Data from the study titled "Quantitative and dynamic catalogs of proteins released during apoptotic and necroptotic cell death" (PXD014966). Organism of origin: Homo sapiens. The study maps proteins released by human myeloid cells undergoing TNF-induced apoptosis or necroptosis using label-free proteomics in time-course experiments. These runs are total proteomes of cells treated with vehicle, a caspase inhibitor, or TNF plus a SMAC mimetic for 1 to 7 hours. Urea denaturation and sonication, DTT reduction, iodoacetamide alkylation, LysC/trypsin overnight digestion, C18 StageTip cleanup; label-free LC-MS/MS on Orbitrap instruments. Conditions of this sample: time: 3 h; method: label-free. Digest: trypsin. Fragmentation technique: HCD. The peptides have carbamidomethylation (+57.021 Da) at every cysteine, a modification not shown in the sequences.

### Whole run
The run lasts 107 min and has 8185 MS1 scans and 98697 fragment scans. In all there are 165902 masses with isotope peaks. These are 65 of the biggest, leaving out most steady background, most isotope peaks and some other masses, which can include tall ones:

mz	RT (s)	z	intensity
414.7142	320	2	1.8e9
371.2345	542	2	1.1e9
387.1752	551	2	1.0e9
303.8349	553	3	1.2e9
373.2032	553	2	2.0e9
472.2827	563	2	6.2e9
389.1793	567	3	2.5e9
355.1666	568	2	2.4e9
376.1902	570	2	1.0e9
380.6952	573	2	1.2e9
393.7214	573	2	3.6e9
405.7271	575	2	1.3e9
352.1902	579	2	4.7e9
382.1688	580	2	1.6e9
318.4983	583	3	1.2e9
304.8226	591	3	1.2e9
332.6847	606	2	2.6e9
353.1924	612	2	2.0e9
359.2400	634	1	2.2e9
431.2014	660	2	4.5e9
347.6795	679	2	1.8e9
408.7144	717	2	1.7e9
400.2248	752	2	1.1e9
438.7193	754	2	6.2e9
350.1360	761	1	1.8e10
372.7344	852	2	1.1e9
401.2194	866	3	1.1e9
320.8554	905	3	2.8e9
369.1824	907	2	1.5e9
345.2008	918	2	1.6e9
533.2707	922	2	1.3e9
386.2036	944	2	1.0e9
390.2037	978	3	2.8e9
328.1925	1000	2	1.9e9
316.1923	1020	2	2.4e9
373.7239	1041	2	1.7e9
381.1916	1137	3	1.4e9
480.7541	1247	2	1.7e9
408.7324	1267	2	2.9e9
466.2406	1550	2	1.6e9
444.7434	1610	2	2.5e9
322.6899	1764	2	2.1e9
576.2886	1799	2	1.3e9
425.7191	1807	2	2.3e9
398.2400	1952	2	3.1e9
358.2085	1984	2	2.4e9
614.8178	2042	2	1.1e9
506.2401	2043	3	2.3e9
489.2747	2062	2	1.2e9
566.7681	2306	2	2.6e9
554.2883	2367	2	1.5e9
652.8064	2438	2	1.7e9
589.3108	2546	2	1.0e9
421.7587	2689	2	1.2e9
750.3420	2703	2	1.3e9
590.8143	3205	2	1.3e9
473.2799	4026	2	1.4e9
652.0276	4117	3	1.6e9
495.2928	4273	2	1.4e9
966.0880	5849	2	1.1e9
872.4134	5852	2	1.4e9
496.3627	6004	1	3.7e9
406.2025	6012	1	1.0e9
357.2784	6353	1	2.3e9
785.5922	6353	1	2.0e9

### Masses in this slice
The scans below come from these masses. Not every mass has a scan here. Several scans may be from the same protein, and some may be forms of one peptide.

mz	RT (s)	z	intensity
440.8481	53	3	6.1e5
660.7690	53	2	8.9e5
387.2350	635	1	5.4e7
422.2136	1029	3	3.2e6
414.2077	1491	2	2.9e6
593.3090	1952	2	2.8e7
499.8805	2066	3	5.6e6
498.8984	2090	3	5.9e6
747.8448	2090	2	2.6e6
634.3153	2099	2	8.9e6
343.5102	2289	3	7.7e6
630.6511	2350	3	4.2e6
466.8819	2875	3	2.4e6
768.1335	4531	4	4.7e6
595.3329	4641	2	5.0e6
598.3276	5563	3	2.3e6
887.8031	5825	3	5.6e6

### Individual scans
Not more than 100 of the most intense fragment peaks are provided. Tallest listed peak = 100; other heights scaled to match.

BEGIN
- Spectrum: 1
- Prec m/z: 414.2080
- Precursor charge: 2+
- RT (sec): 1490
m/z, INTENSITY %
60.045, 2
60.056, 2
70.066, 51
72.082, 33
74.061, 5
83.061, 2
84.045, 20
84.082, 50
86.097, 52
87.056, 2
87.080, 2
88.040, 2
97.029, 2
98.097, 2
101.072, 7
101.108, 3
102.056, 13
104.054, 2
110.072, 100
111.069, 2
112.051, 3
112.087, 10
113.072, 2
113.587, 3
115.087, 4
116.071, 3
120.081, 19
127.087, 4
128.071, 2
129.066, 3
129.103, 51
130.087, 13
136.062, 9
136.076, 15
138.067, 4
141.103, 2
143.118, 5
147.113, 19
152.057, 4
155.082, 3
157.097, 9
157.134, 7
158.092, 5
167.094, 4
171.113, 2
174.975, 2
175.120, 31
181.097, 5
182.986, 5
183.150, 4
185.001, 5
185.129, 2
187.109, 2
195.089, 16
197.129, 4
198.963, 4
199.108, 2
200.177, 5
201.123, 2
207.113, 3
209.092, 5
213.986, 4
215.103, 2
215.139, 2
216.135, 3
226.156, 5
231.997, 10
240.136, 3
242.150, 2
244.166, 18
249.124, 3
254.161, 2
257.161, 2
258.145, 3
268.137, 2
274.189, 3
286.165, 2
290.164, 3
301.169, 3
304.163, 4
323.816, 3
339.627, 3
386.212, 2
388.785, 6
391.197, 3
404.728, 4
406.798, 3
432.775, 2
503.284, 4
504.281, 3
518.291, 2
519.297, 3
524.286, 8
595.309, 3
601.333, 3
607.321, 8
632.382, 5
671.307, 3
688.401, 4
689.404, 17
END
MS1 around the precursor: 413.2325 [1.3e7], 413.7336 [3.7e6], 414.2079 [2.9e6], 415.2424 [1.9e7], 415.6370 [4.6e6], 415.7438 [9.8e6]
Ions assigned:
175.120  y1+ +R
274.189  y2+ +V
524.286  y4+ +SY
157.097  b2+ +GV
158.092  y1-NH3+
257.161  y2-NH3+
607.321  y5-CH4SO+
240.136  b3-CH4SO+
129.103  a2+
60.045  S immonium
72.082  V immonium
104.054  M immonium
112.087  R-NH3 immonium
136.076  Y immonium
Potential peptides:
1) GVM[+15.9949]SYVR 0.95
From: Interferon regulatory factor 3 (IRF3, Q14653)

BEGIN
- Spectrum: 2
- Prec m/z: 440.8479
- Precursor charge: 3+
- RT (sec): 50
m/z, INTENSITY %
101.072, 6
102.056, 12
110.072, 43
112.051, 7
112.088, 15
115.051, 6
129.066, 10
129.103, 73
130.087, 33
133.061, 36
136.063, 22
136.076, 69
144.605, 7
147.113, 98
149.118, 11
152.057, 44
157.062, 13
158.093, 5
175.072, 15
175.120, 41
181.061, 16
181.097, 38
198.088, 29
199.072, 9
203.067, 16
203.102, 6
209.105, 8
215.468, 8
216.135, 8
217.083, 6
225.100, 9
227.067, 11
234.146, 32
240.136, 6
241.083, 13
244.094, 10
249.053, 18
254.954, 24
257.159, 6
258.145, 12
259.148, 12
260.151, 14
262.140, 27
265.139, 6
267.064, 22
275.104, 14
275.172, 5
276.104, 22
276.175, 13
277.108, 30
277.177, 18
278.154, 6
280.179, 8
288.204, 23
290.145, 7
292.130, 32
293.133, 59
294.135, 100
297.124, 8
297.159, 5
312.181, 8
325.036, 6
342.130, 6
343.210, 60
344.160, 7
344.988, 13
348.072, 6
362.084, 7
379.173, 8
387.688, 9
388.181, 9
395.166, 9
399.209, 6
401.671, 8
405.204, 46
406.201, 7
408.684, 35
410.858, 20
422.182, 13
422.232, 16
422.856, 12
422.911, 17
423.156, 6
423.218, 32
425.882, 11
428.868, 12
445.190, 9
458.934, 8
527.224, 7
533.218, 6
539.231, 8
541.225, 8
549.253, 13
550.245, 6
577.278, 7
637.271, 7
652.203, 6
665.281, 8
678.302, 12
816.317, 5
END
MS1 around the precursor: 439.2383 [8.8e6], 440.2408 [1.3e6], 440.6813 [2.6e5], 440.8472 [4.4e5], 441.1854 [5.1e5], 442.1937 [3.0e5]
Ions assigned:
147.113  y1+ +K
262.140  y2+ +D
665.281  y6+
401.671  y7++ +H
445.190  y8++ +S
539.231  y10++ +TS
244.094  b2+ +DQ
129.103  y1-H2O+
130.087  y1-NH3+
533.218  y5-H2O+
227.067  b2-NH3+
101.072  Q immonium
110.072  H immonium
Potential peptides:
1) DQTSSHNSSDDK 0.90
From: Cytokine-like nuclear factor N-PAC (GLYR1, Q49A26)

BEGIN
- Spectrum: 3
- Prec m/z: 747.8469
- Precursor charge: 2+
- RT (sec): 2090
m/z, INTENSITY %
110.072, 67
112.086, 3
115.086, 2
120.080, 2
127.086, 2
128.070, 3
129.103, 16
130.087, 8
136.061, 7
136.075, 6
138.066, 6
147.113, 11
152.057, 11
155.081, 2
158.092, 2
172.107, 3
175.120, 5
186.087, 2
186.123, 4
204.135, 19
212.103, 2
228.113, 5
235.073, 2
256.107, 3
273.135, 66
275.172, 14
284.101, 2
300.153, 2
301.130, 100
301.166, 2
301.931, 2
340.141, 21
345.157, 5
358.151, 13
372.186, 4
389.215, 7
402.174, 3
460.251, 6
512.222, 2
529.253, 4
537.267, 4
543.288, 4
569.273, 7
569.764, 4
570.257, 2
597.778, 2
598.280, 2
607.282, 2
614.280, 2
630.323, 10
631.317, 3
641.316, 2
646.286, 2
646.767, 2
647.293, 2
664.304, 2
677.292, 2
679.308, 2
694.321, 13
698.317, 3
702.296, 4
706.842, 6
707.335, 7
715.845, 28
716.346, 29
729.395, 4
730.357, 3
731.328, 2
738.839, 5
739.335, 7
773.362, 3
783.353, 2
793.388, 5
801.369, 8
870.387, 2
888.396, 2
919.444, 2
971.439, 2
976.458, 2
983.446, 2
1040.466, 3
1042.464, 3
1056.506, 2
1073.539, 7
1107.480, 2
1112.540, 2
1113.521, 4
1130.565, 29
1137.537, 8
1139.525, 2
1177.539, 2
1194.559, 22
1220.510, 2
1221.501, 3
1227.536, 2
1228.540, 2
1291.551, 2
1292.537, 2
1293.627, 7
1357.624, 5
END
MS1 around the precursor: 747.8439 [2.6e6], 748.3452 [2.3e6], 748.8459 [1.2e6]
Ions assigned:
147.113  y1+ +K
204.135  y2+ +G
275.172  y3+ +A
389.215  y4+ +N
460.251  y5+ +A
607.282  y6+ +M[+15.9949]
694.321  y7+ +S
793.388  y8+ +V
983.446  y9+ +W[+3.9949]
1137.537  y11+ +PG
569.273  y11++
1194.559  y12+ +G
597.778  y12++
1357.624  y13+ +Y
679.308  y13++
301.130  b2+ +HY
358.151  b3+ +G
512.222  b5+ +PG
702.296  b6+ +W[+3.9949]
801.369  b7+ +V
888.396  b8+ +S
1220.510  b11+ +M[+15.9949]AN
1291.551  b12+ +A
646.286  b12++
129.103  y1-H2O+
130.087  y1-NH3+
186.123  y2-H2O+
372.186  y4-NH3+
543.288  y6-CH4SO+
630.323  y7-CH4SO+
677.292  y7-NH3+
729.395  y8-CH4SO+
1073.539  y11-CH4SO+
1130.565  y12-CH4SO+
1177.539  y12-NH3+
1293.627  y13-CH4SO+
340.141  b3-H2O+
783.353  b7-H2O+
870.387  b8-H2O+
971.439  b9-CH4SO+
273.135  a2+
715.845  p-CH4SO++
738.839  p-H2O++
739.335  p-NH3++
127.086  int GP-CO
155.081  int GP
158.092  int AN-CO
186.087  int AN
212.103  int GPG
235.073  int SM[+15.9949]
345.157  int PGW[+3.9949]
110.072  H immonium
136.075  Y immonium
598.280  y12++ M+1
716.346  p-CH4SO++ M+1
Potential peptides:
1) HYGPGW[+3.9949]VSM[+15.9949]ANAGK 0.90
From: Peptidyl-prolyl cis-trans isomerase B (PPIB, P23284)

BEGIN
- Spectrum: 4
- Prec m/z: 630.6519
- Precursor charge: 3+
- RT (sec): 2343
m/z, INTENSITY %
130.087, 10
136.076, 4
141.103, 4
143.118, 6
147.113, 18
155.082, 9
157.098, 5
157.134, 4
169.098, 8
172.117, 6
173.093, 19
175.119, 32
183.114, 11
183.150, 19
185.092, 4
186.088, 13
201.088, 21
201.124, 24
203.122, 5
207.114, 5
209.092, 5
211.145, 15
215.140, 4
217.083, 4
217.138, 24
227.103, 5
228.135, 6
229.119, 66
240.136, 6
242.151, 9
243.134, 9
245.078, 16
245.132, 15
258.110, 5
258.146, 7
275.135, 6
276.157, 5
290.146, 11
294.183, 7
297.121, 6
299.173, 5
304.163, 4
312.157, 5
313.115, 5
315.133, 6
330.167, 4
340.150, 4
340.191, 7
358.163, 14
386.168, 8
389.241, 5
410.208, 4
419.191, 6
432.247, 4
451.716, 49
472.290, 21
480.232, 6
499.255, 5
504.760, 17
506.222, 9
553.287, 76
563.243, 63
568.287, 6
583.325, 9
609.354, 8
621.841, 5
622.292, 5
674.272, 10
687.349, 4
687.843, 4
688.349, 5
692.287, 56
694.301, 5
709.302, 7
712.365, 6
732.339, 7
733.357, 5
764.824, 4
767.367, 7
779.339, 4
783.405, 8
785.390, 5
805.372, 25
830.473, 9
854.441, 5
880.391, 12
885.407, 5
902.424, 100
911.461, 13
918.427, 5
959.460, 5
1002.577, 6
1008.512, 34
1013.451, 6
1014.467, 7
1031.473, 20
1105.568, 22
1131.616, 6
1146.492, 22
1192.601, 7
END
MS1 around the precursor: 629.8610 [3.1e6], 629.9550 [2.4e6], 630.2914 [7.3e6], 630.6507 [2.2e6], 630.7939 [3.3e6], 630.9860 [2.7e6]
Ions assigned:
147.113  y1+ +K
276.157  y2+ +E
389.241  y3+ +L
583.325  y5+ +GH
712.365  y6+ +E
783.405  y7+ +A
854.441  y8+ +A
911.461  y9+ +G
1008.512  y10+ +P
504.760  y10++
1105.568  y11+ +P
553.287  y11++
1192.601  y12+ +S
201.088  b2+ +AE
258.110  b3+ +G
386.168  b4+ +Q
499.255  b5+ +L
785.390  b8+ +QAS
130.087  y1-NH3+
258.146  y2-H2O+
687.349  y14-H2O++
687.843  y14-NH3++
767.367  b8-H2O+
173.093  a2+
297.121  int EGQ-H2O
299.173  int GQL
315.133  int EGQ
688.349  y14-NH3++ M+1
Potential peptides:
1) AEGQLQASPPGAAEGHLEK 0.99
From: Isoform 2 of NADH dehydrogenase [ubiquinone] flavoprotein 3, mitochondrial (NDUFV3, P56181-2)

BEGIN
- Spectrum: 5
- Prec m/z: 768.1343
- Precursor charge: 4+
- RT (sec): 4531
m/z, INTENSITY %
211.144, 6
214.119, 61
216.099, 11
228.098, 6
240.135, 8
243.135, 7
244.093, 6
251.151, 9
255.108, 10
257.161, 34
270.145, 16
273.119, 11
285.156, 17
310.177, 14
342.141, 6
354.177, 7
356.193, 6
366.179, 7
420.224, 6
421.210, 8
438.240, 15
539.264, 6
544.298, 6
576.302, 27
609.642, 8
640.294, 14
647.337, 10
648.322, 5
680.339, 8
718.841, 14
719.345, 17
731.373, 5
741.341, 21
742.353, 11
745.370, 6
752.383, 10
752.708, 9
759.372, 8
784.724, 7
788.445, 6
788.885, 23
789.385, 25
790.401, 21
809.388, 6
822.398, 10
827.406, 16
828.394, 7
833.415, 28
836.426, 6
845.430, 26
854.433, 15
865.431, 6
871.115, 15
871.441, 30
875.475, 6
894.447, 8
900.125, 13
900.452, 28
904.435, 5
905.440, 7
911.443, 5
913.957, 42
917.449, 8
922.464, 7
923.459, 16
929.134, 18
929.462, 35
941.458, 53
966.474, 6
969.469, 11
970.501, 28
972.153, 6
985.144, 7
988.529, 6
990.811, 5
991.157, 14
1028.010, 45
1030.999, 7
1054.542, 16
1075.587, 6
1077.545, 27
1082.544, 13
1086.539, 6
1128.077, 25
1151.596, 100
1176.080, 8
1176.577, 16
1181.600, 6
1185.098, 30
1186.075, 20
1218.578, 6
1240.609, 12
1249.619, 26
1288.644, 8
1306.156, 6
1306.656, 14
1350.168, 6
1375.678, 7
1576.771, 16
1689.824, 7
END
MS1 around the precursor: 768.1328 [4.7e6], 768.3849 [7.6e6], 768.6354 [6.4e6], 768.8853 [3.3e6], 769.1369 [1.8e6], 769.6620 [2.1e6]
Ions assigned:
310.177  y2+ +YK
438.240  y3+ +Q
640.294  y5+ +SD
741.341  y6+ +T
854.433  y7+ +L
941.458  y8+ +S
1054.542  y9+ +L
1151.596  y10+ +P
576.302  y10++
1288.644  y11+ +H
1375.678  y12+ +S
745.370  y13++ +N
1576.771  y14+ +S
788.885  y14++
1689.824  y15+ +I
845.430  y15++
913.957  y16++ +H
609.642  y16+++
970.501  y17++ +L
647.337  y17+++
1028.010  y18++ +D
1077.545  y19++ +V
1128.077  y20++ +T
752.383  y20+++
1185.098  y21++ +N
790.401  y21+++
1249.619  y22++ +E
833.415  y22+++
1306.156  y23++ +L
871.115  y23+++
900.125  y24+++ +S
929.134  y25+++ +S
990.811  y28+++ +GGA
214.119  b3+ +VGG
285.156  b4+ +A
420.224  y3-H2O+
421.210  y3-NH3+
836.426  y7-H2O+
923.459  y8-H2O+
905.440  y16-NH3++
1176.080  y21-H2O++
1176.577  y21-NH3++
1240.609  y22-H2O++
354.177  b5-H2O+
257.161  a4+
211.144  int PL
216.099  int NT
243.135  int LE
244.093  int EN
251.151  int LH
273.119  int GGAS
366.179  int DLH
789.385  y14++ M+1
900.452  y24+++ M+1
929.462  y25+++ M+1
1306.656  y23++ M+1
Potential peptides:
1) VGGASSLENTVDLHISNSHPLSLTSDQYK 0.99
From: Interferon regulatory factor 3 (IRF3, Q14653)

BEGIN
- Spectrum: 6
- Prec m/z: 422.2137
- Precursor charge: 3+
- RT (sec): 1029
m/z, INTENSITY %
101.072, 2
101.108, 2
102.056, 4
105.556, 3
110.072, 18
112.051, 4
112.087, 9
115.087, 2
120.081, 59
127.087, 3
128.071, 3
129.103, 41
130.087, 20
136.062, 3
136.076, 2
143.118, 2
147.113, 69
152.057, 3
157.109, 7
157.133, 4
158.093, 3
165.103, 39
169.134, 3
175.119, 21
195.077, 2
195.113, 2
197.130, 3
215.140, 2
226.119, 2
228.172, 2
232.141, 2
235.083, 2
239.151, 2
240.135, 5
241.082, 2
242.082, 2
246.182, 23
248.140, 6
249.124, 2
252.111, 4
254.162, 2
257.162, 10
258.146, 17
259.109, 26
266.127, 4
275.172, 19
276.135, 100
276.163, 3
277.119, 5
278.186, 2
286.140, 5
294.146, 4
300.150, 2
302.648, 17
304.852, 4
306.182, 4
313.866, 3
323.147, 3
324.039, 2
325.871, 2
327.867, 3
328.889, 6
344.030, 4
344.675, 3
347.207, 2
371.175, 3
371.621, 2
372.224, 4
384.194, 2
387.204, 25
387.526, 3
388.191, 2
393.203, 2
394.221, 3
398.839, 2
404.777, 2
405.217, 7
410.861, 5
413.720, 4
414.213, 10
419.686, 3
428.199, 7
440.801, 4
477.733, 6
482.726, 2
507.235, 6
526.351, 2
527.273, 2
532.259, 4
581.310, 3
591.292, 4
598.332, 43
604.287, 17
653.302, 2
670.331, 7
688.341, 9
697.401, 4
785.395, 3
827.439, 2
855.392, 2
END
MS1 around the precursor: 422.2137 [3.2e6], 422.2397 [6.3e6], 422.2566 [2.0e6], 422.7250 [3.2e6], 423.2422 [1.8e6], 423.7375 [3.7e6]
Ions assigned:
175.119  y1+ +R
347.207  y3+ +AT
507.235  y4+ +C
604.287  y5+ +P
302.648  y5++
371.175  y6++ +H
855.392  y7+ +N
428.199  y7++
477.733  y8++ +V
527.273  y9++ +V
157.109  y1-H2O+
158.093  y1-NH3+
165.103  y3-H2O++
419.686  y7-NH3++
195.077  b2-NH3+
294.146  b3-NH3+
110.072  H immonium
112.087  R-NH3 immonium
Potential peptides:
1) NPVVNHPCATR 0.99
From: Isoform 2 of Protein diaphanous homolog 2 (DIAPH2, O60879-2)

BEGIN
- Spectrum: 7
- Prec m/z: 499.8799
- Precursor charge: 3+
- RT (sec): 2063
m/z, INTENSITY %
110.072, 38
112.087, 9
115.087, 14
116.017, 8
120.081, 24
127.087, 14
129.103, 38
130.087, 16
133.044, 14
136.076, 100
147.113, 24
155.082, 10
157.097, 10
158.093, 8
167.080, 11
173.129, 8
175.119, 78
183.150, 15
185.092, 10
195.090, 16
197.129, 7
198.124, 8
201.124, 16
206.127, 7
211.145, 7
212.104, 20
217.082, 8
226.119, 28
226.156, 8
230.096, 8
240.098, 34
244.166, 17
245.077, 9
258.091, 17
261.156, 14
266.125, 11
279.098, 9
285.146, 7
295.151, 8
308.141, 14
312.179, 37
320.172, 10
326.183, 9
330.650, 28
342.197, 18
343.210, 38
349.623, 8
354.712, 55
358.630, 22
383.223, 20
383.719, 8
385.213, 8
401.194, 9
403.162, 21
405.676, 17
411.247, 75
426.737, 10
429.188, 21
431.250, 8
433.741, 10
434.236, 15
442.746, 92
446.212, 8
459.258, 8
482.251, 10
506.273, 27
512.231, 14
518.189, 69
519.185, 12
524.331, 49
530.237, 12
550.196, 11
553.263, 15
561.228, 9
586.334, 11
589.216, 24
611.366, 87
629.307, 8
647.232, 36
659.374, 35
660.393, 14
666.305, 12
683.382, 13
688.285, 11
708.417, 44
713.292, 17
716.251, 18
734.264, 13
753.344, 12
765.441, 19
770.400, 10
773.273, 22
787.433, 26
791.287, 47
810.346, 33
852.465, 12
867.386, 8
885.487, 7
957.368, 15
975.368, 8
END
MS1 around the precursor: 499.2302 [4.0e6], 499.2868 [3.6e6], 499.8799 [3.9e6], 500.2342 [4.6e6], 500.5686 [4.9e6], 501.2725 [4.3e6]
Ions assigned:
147.113  y1+ +K
261.156  y2+ +N
553.263  y4+ +YE
713.292  y5+ +C
810.346  y6+ +P
405.676  y6++
266.125  b3+ +GAH
429.188  b4+ +Y
589.216  b5+ +C
688.285  b6+ +V
129.103  y1-H2O+
130.087  y1-NH3+
401.194  a4+
561.228  a5+
110.072  H immonium
133.044  C(cam) immonium
136.076  Y immonium
Potential peptides:
1) GAHYCVPCYENK 0.99
From: Four and a half LIM domains protein 3 (FHL3, Q13643)
Looks chimeric with: GHTSFVNSCYPAR (3+, m/z 499.23): y1+ 175.119, y3+ 343.210, y4+ 506.273, b5+ 530.237, b6+ 629.307, y5+ 666.305

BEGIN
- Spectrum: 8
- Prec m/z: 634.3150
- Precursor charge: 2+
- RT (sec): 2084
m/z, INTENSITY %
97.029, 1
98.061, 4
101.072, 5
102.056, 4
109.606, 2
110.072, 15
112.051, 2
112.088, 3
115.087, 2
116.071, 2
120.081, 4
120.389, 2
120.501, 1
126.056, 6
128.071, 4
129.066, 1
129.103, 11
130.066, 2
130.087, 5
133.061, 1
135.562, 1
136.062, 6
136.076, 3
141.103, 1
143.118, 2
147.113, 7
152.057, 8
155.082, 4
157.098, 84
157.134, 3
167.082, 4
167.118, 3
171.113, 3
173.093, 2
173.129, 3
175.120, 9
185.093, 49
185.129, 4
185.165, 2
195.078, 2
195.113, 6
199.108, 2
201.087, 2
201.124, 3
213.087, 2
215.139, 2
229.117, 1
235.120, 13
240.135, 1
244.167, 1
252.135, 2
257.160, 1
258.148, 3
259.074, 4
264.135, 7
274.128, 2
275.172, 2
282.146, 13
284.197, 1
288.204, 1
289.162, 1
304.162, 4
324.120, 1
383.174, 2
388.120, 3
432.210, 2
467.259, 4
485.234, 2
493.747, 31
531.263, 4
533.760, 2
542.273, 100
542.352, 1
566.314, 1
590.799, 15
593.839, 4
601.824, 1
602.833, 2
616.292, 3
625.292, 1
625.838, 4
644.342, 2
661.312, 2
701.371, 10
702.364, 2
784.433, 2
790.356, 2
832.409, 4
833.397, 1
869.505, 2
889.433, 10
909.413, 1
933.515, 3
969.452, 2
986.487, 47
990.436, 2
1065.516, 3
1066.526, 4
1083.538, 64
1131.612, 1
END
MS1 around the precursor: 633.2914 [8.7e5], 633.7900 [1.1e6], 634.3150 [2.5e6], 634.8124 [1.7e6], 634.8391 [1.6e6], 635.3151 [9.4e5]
Ions assigned:
175.120  y1+ +R
289.162  y2+ +N
531.263  y4+ +NQ
701.371  y6+ +GL
832.409  y7+ +M
889.433  y8+ +G
986.487  y9+ +P
493.747  y9++
1083.538  y10+ +P
542.273  y10++
590.799  y11++ +P
185.093  b2+ +SP
282.146  b3+ +P
969.452  y9-NH3+
485.234  y9-NH3++
533.760  y10-NH3++
167.082  b2-H2O+
264.135  b3-H2O+
833.397  b9-H2O+
157.098  a2+
143.118  int GL-CO
155.082  int PG
167.118  int PP-CO
171.113  int GL
195.113  int PP
252.135  int PPG
383.174  int PPGM
101.072  Q immonium
112.088  R-NH3 immonium
Potential peptides:
1) SPPPGMGLNQNR 0.99
From: Splicing factor, proline- and glutamine-rich (SFPQ, P23246)

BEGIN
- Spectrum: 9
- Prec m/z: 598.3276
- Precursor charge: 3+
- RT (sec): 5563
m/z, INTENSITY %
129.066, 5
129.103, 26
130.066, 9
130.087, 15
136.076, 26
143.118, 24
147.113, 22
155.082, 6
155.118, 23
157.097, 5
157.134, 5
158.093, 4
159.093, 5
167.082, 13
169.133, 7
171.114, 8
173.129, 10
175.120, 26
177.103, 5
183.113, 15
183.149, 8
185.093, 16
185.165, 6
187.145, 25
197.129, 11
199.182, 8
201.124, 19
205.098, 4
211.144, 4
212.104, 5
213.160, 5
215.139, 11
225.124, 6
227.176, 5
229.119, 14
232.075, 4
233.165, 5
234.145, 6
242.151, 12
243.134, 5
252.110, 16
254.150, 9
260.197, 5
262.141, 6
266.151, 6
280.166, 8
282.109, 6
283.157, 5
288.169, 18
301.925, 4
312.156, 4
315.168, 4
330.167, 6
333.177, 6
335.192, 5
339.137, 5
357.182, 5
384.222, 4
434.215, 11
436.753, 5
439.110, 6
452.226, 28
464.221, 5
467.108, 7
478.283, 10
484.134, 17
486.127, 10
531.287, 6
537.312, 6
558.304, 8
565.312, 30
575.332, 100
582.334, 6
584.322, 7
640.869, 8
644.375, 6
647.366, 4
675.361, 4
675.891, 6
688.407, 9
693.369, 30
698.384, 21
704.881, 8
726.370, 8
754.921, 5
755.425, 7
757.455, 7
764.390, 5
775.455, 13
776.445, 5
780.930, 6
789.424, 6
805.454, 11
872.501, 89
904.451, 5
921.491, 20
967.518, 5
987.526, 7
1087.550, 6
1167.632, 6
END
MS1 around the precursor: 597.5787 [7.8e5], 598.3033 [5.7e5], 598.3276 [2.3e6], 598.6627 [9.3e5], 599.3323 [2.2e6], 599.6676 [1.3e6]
Ions assigned:
175.120  y1+ +R
478.283  y4+ +GVF
575.332  y5+ +P
288.169  y5++
688.407  y6+ +I
775.455  y7+ +S
872.501  y8+ +P
436.753  y8++
987.526  y9+ +D
252.110  b2+ +HN
339.137  b3+ +S
452.226  b4+ +I
565.312  b5+ +L
283.157  b5++
693.369  b6+ +Q
921.491  b8+ +LD
158.093  y1-NH3+
558.304  y5-NH3+
434.215  b4-H2O+
675.361  b6-H2O+
789.424  b7-NH3+
904.451  b8-NH3+
1087.550  b10-H2O+
537.312  a5+
129.103  int GV-CO
155.082  int PG
157.097  int GV
167.082  int PS-H2O
173.129  int SI-CO
183.113  int SI-H2O
183.149  int IP-CO
185.093  int PS
199.182  int IL-CO
201.124  int SI
211.144  int IP
227.176  int IL
229.119  int LD
242.151  int LQ
254.150  int PGV
315.168  int NSI
Potential peptides:
1) HNSILQLDPSIPGVFR 0.99
From: V-type proton ATPase 116 kDa subunit a 2 (ATP6V0A2, Q9Y487)

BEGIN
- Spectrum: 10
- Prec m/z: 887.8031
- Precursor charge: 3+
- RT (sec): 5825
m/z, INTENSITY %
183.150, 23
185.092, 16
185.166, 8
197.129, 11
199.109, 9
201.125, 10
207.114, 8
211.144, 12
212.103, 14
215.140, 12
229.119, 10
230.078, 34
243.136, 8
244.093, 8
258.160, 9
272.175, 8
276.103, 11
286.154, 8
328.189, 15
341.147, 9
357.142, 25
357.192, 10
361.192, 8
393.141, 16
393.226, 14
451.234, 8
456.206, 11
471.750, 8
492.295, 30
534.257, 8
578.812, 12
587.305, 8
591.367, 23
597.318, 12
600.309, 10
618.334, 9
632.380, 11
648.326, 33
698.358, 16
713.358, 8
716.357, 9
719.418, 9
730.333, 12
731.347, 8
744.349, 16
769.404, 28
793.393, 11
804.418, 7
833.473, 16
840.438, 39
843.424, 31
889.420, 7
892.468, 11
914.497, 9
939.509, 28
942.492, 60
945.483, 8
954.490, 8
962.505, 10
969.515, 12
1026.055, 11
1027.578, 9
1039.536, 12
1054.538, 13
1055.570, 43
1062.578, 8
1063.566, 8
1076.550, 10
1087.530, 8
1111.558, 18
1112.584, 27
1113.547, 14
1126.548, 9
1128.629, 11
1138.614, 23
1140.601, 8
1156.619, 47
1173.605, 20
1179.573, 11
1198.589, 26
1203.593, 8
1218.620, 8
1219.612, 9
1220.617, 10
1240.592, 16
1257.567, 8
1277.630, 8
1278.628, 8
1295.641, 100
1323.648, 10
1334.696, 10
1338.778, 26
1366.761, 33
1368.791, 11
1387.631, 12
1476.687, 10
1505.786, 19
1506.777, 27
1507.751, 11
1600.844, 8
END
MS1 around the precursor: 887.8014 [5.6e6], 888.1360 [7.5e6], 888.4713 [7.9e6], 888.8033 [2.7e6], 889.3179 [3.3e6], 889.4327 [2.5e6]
Ions assigned:
597.318  y4+
698.358  y5+ +T
769.404  y6+ +A
840.438  y7+ +A
939.509  y8+ +V
1054.538  y9+ +D
1111.558  y10+ +G
1198.589  y11+ +S
1295.641  y12+ +P
648.326  y12++
1505.786  y14+ +PL
730.333  b6+
843.424  b7+ +L
942.492  b8+ +V
471.750  b8++
1055.570  b9+ +I
1156.619  b10+ +T
578.812  b10++
1366.761  b12+ +PL
1277.630  y12-H2O+
1278.628  y12-NH3+
1138.614  b10-H2O+
618.334  b11-H2O++
914.497  a8+
1027.578  a9+
1128.629  a10+
183.150  int PL-CO
185.092  int PS
197.129  int IT-H2O
199.109  int TP
201.125  int SL
211.144  int PL
215.140  int IT
243.136  int EL
286.154  int RE
357.142  int PSGD
1506.777  y14+ M+1
Potential peptides:
1) DSLREELVITPLPSGDVAATFQFR 0.99
From: GPI-anchor transamidase component PIGT (PIGT, Q969N2)

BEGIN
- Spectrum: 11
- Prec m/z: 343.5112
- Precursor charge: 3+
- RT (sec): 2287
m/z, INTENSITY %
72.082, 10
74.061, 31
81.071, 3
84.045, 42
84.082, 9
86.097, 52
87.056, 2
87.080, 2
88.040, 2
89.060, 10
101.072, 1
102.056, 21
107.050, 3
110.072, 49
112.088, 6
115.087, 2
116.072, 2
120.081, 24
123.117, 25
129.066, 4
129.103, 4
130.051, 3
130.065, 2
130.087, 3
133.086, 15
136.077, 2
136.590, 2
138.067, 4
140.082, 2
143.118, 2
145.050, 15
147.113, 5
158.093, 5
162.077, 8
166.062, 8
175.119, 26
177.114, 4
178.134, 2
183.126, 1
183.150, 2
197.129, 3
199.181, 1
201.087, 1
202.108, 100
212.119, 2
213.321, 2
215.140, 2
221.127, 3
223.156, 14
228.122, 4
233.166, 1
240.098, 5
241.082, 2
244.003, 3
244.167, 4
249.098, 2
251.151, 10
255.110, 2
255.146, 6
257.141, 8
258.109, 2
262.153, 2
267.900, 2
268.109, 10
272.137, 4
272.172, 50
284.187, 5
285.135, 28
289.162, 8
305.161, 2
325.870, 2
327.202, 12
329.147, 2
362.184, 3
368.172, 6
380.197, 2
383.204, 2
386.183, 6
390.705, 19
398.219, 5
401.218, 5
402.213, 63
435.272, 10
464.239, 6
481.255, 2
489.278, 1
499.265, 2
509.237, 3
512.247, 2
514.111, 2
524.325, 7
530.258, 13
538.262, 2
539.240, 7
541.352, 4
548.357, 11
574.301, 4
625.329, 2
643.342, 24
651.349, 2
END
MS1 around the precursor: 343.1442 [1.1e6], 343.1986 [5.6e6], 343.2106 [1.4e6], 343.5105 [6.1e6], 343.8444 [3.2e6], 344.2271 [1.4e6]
Ions assigned:
175.119  y1+ +R
272.172  y2+ +P
136.590  y2++
401.218  y3+ +E
530.258  y4+ +E
643.342  y5+ +I
390.705  y6++ +H
464.239  y7++ +F
386.183  b3+ +TFH
499.265  b4+ +I
158.093  y1-NH3+
255.146  y2-NH3+
383.204  y3-H2O+
512.247  y4-H2O+
625.329  y5-H2O+
368.172  b3-H2O+
481.255  b4-H2O+
74.061  a1+
221.127  a2+
398.219  int FHI
509.237  int HIEE
84.045  E-H2O immonium
86.097  L/I immonium
102.056  E immonium
110.072  H immonium
112.088  R-NH3 immonium
120.081  F immonium
Potential peptides:
1) TFHIEEPR 0.99
From: GPI-anchor transamidase component PIGT (PIGT, Q969N2)

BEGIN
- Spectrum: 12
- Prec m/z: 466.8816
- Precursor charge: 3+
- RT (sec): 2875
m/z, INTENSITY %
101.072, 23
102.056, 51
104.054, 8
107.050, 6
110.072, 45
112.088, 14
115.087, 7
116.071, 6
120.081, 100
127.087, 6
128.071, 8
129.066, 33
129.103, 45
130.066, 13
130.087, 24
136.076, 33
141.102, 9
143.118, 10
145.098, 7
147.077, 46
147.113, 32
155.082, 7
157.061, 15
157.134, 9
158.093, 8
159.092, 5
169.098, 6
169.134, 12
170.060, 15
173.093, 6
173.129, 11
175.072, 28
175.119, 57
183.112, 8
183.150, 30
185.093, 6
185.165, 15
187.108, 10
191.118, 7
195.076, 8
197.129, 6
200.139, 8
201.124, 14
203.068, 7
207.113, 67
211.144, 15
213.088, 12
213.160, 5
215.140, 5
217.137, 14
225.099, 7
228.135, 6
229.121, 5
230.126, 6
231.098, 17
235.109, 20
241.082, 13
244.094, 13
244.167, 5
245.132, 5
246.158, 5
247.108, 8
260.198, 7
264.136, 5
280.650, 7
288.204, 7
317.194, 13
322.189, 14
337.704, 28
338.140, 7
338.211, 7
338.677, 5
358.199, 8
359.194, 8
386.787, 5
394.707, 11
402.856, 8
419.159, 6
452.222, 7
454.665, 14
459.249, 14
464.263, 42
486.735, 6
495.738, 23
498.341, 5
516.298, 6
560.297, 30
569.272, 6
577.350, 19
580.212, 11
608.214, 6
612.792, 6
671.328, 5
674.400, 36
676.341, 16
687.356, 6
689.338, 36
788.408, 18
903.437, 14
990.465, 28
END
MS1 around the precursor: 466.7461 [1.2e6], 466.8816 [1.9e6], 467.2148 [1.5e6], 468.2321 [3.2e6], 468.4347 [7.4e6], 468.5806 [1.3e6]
Ions assigned:
175.119  y1+ +R
322.189  y2+ +F
459.249  y3+ +H
230.126  y3++
560.297  y4+ +T
280.650  y4++
689.338  y5+ +E
788.408  y6+ +V
394.707  y6++
903.437  y7+ +D
452.222  y7++
990.465  y8+ +S
495.738  y8++
569.272  y9++ +F
612.792  y10++ +S
175.072  b2+ +SS
158.093  y1-NH3+
671.328  y5-H2O+
486.735  y8-H2O++
157.061  b2-H2O+
244.094  b3-H2O+
147.077  a2+
102.056  E immonium
110.072  H immonium
112.088  R-NH3 immonium
120.081  F immonium
Potential peptides:
1) SSSFSDVETHFR 0.99
From: Zinc finger protein 280D (ZNF280D, Q6N043)

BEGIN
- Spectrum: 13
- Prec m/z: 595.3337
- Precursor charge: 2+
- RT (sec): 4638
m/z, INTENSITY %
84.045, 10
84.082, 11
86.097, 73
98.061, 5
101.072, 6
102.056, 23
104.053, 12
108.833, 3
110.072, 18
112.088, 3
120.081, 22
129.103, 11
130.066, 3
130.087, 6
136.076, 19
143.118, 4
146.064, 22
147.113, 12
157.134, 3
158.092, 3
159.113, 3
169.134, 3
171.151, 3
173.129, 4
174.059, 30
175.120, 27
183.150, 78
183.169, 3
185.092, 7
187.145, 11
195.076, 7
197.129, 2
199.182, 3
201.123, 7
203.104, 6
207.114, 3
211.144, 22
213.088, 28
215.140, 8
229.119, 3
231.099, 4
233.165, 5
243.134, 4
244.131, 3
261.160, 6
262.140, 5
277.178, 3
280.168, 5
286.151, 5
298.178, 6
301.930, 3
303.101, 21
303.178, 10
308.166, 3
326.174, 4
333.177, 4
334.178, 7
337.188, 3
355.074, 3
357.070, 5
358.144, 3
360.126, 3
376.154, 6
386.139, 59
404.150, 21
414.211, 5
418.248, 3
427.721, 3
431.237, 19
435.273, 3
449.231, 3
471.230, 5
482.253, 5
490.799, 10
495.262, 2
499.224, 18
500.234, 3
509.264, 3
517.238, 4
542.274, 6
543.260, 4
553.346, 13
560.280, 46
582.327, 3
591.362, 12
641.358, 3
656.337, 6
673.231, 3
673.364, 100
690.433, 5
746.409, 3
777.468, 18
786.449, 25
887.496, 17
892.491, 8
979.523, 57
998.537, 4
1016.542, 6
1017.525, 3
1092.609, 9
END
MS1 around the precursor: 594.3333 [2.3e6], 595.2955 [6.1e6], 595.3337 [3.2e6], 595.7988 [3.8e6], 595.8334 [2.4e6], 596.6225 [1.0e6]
Ions assigned:
175.120  y1+ +R
435.273  y3+ +FL
591.362  y5+ +GV
690.433  y6+ +V
777.468  y7+ +S
892.491  y8+ +D
979.523  y9+ +S
1092.609  y10+ +I
211.144  b2+ +PI
298.178  b3+ +S
500.234  b5+ +DS
158.092  y1-NH3+
418.248  y3-NH3+
280.168  b3-H2O+
183.150  a2+
244.131  int SVG
86.097  L/I immonium
112.088  R-NH3 immonium
120.081  F immonium
Potential peptides:
1) PISDSVGVFLR 0.99
From: Calcium uniporter protein, mitochondrial (MCU, Q8NE86)

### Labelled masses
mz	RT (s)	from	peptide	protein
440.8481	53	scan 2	DQTSSHNSSDDK	GLYR1
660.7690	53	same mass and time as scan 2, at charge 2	DQTSSHNSSDDK	GLYR1
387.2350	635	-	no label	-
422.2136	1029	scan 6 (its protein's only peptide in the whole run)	NPVVNHPCATR	DIAPH2 (rests on one peptide)
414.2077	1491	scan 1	GVM[+15.9949]SYVR	IRF3
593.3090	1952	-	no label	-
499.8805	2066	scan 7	GAHYCVPCYENK	FHL3
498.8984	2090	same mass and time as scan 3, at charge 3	HYGPGW[+3.9949]VSM[+15.9949]ANAGK	PPIB
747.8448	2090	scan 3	HYGPGW[+3.9949]VSM[+15.9949]ANAGK	PPIB
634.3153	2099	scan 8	SPPPGMGLNQNR	SFPQ
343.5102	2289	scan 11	TFHIEEPR	PIGT
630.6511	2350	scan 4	AEGQLQASPPGAAEGHLEK	NDUFV3
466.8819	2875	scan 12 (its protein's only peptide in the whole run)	SSSFSDVETHFR	ZNF280D (rests on one peptide)
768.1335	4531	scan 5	VGGASSLENTVDLHISNSHPLSLTSDQYK	IRF3
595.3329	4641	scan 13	PISDSVGVFLR	MCU
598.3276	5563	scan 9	HNSILQLDPSIPGVFR	ATP6V0A2
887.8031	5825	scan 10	DSLREELVITPLPSGDVAATFQFR	PIGT

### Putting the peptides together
- Scans 1 and 5: 2 peptides of Interferon regulatory factor 3 (IRF3, Q14653). These scans cover residues 256-262 and 381-409 of its 427 residues.
- Scans 10 and 11: 2 peptides of GPI-anchor transamidase component PIGT (PIGT, Q969N2). These scans cover residues 28-51 and 550-557 of its 578 residues.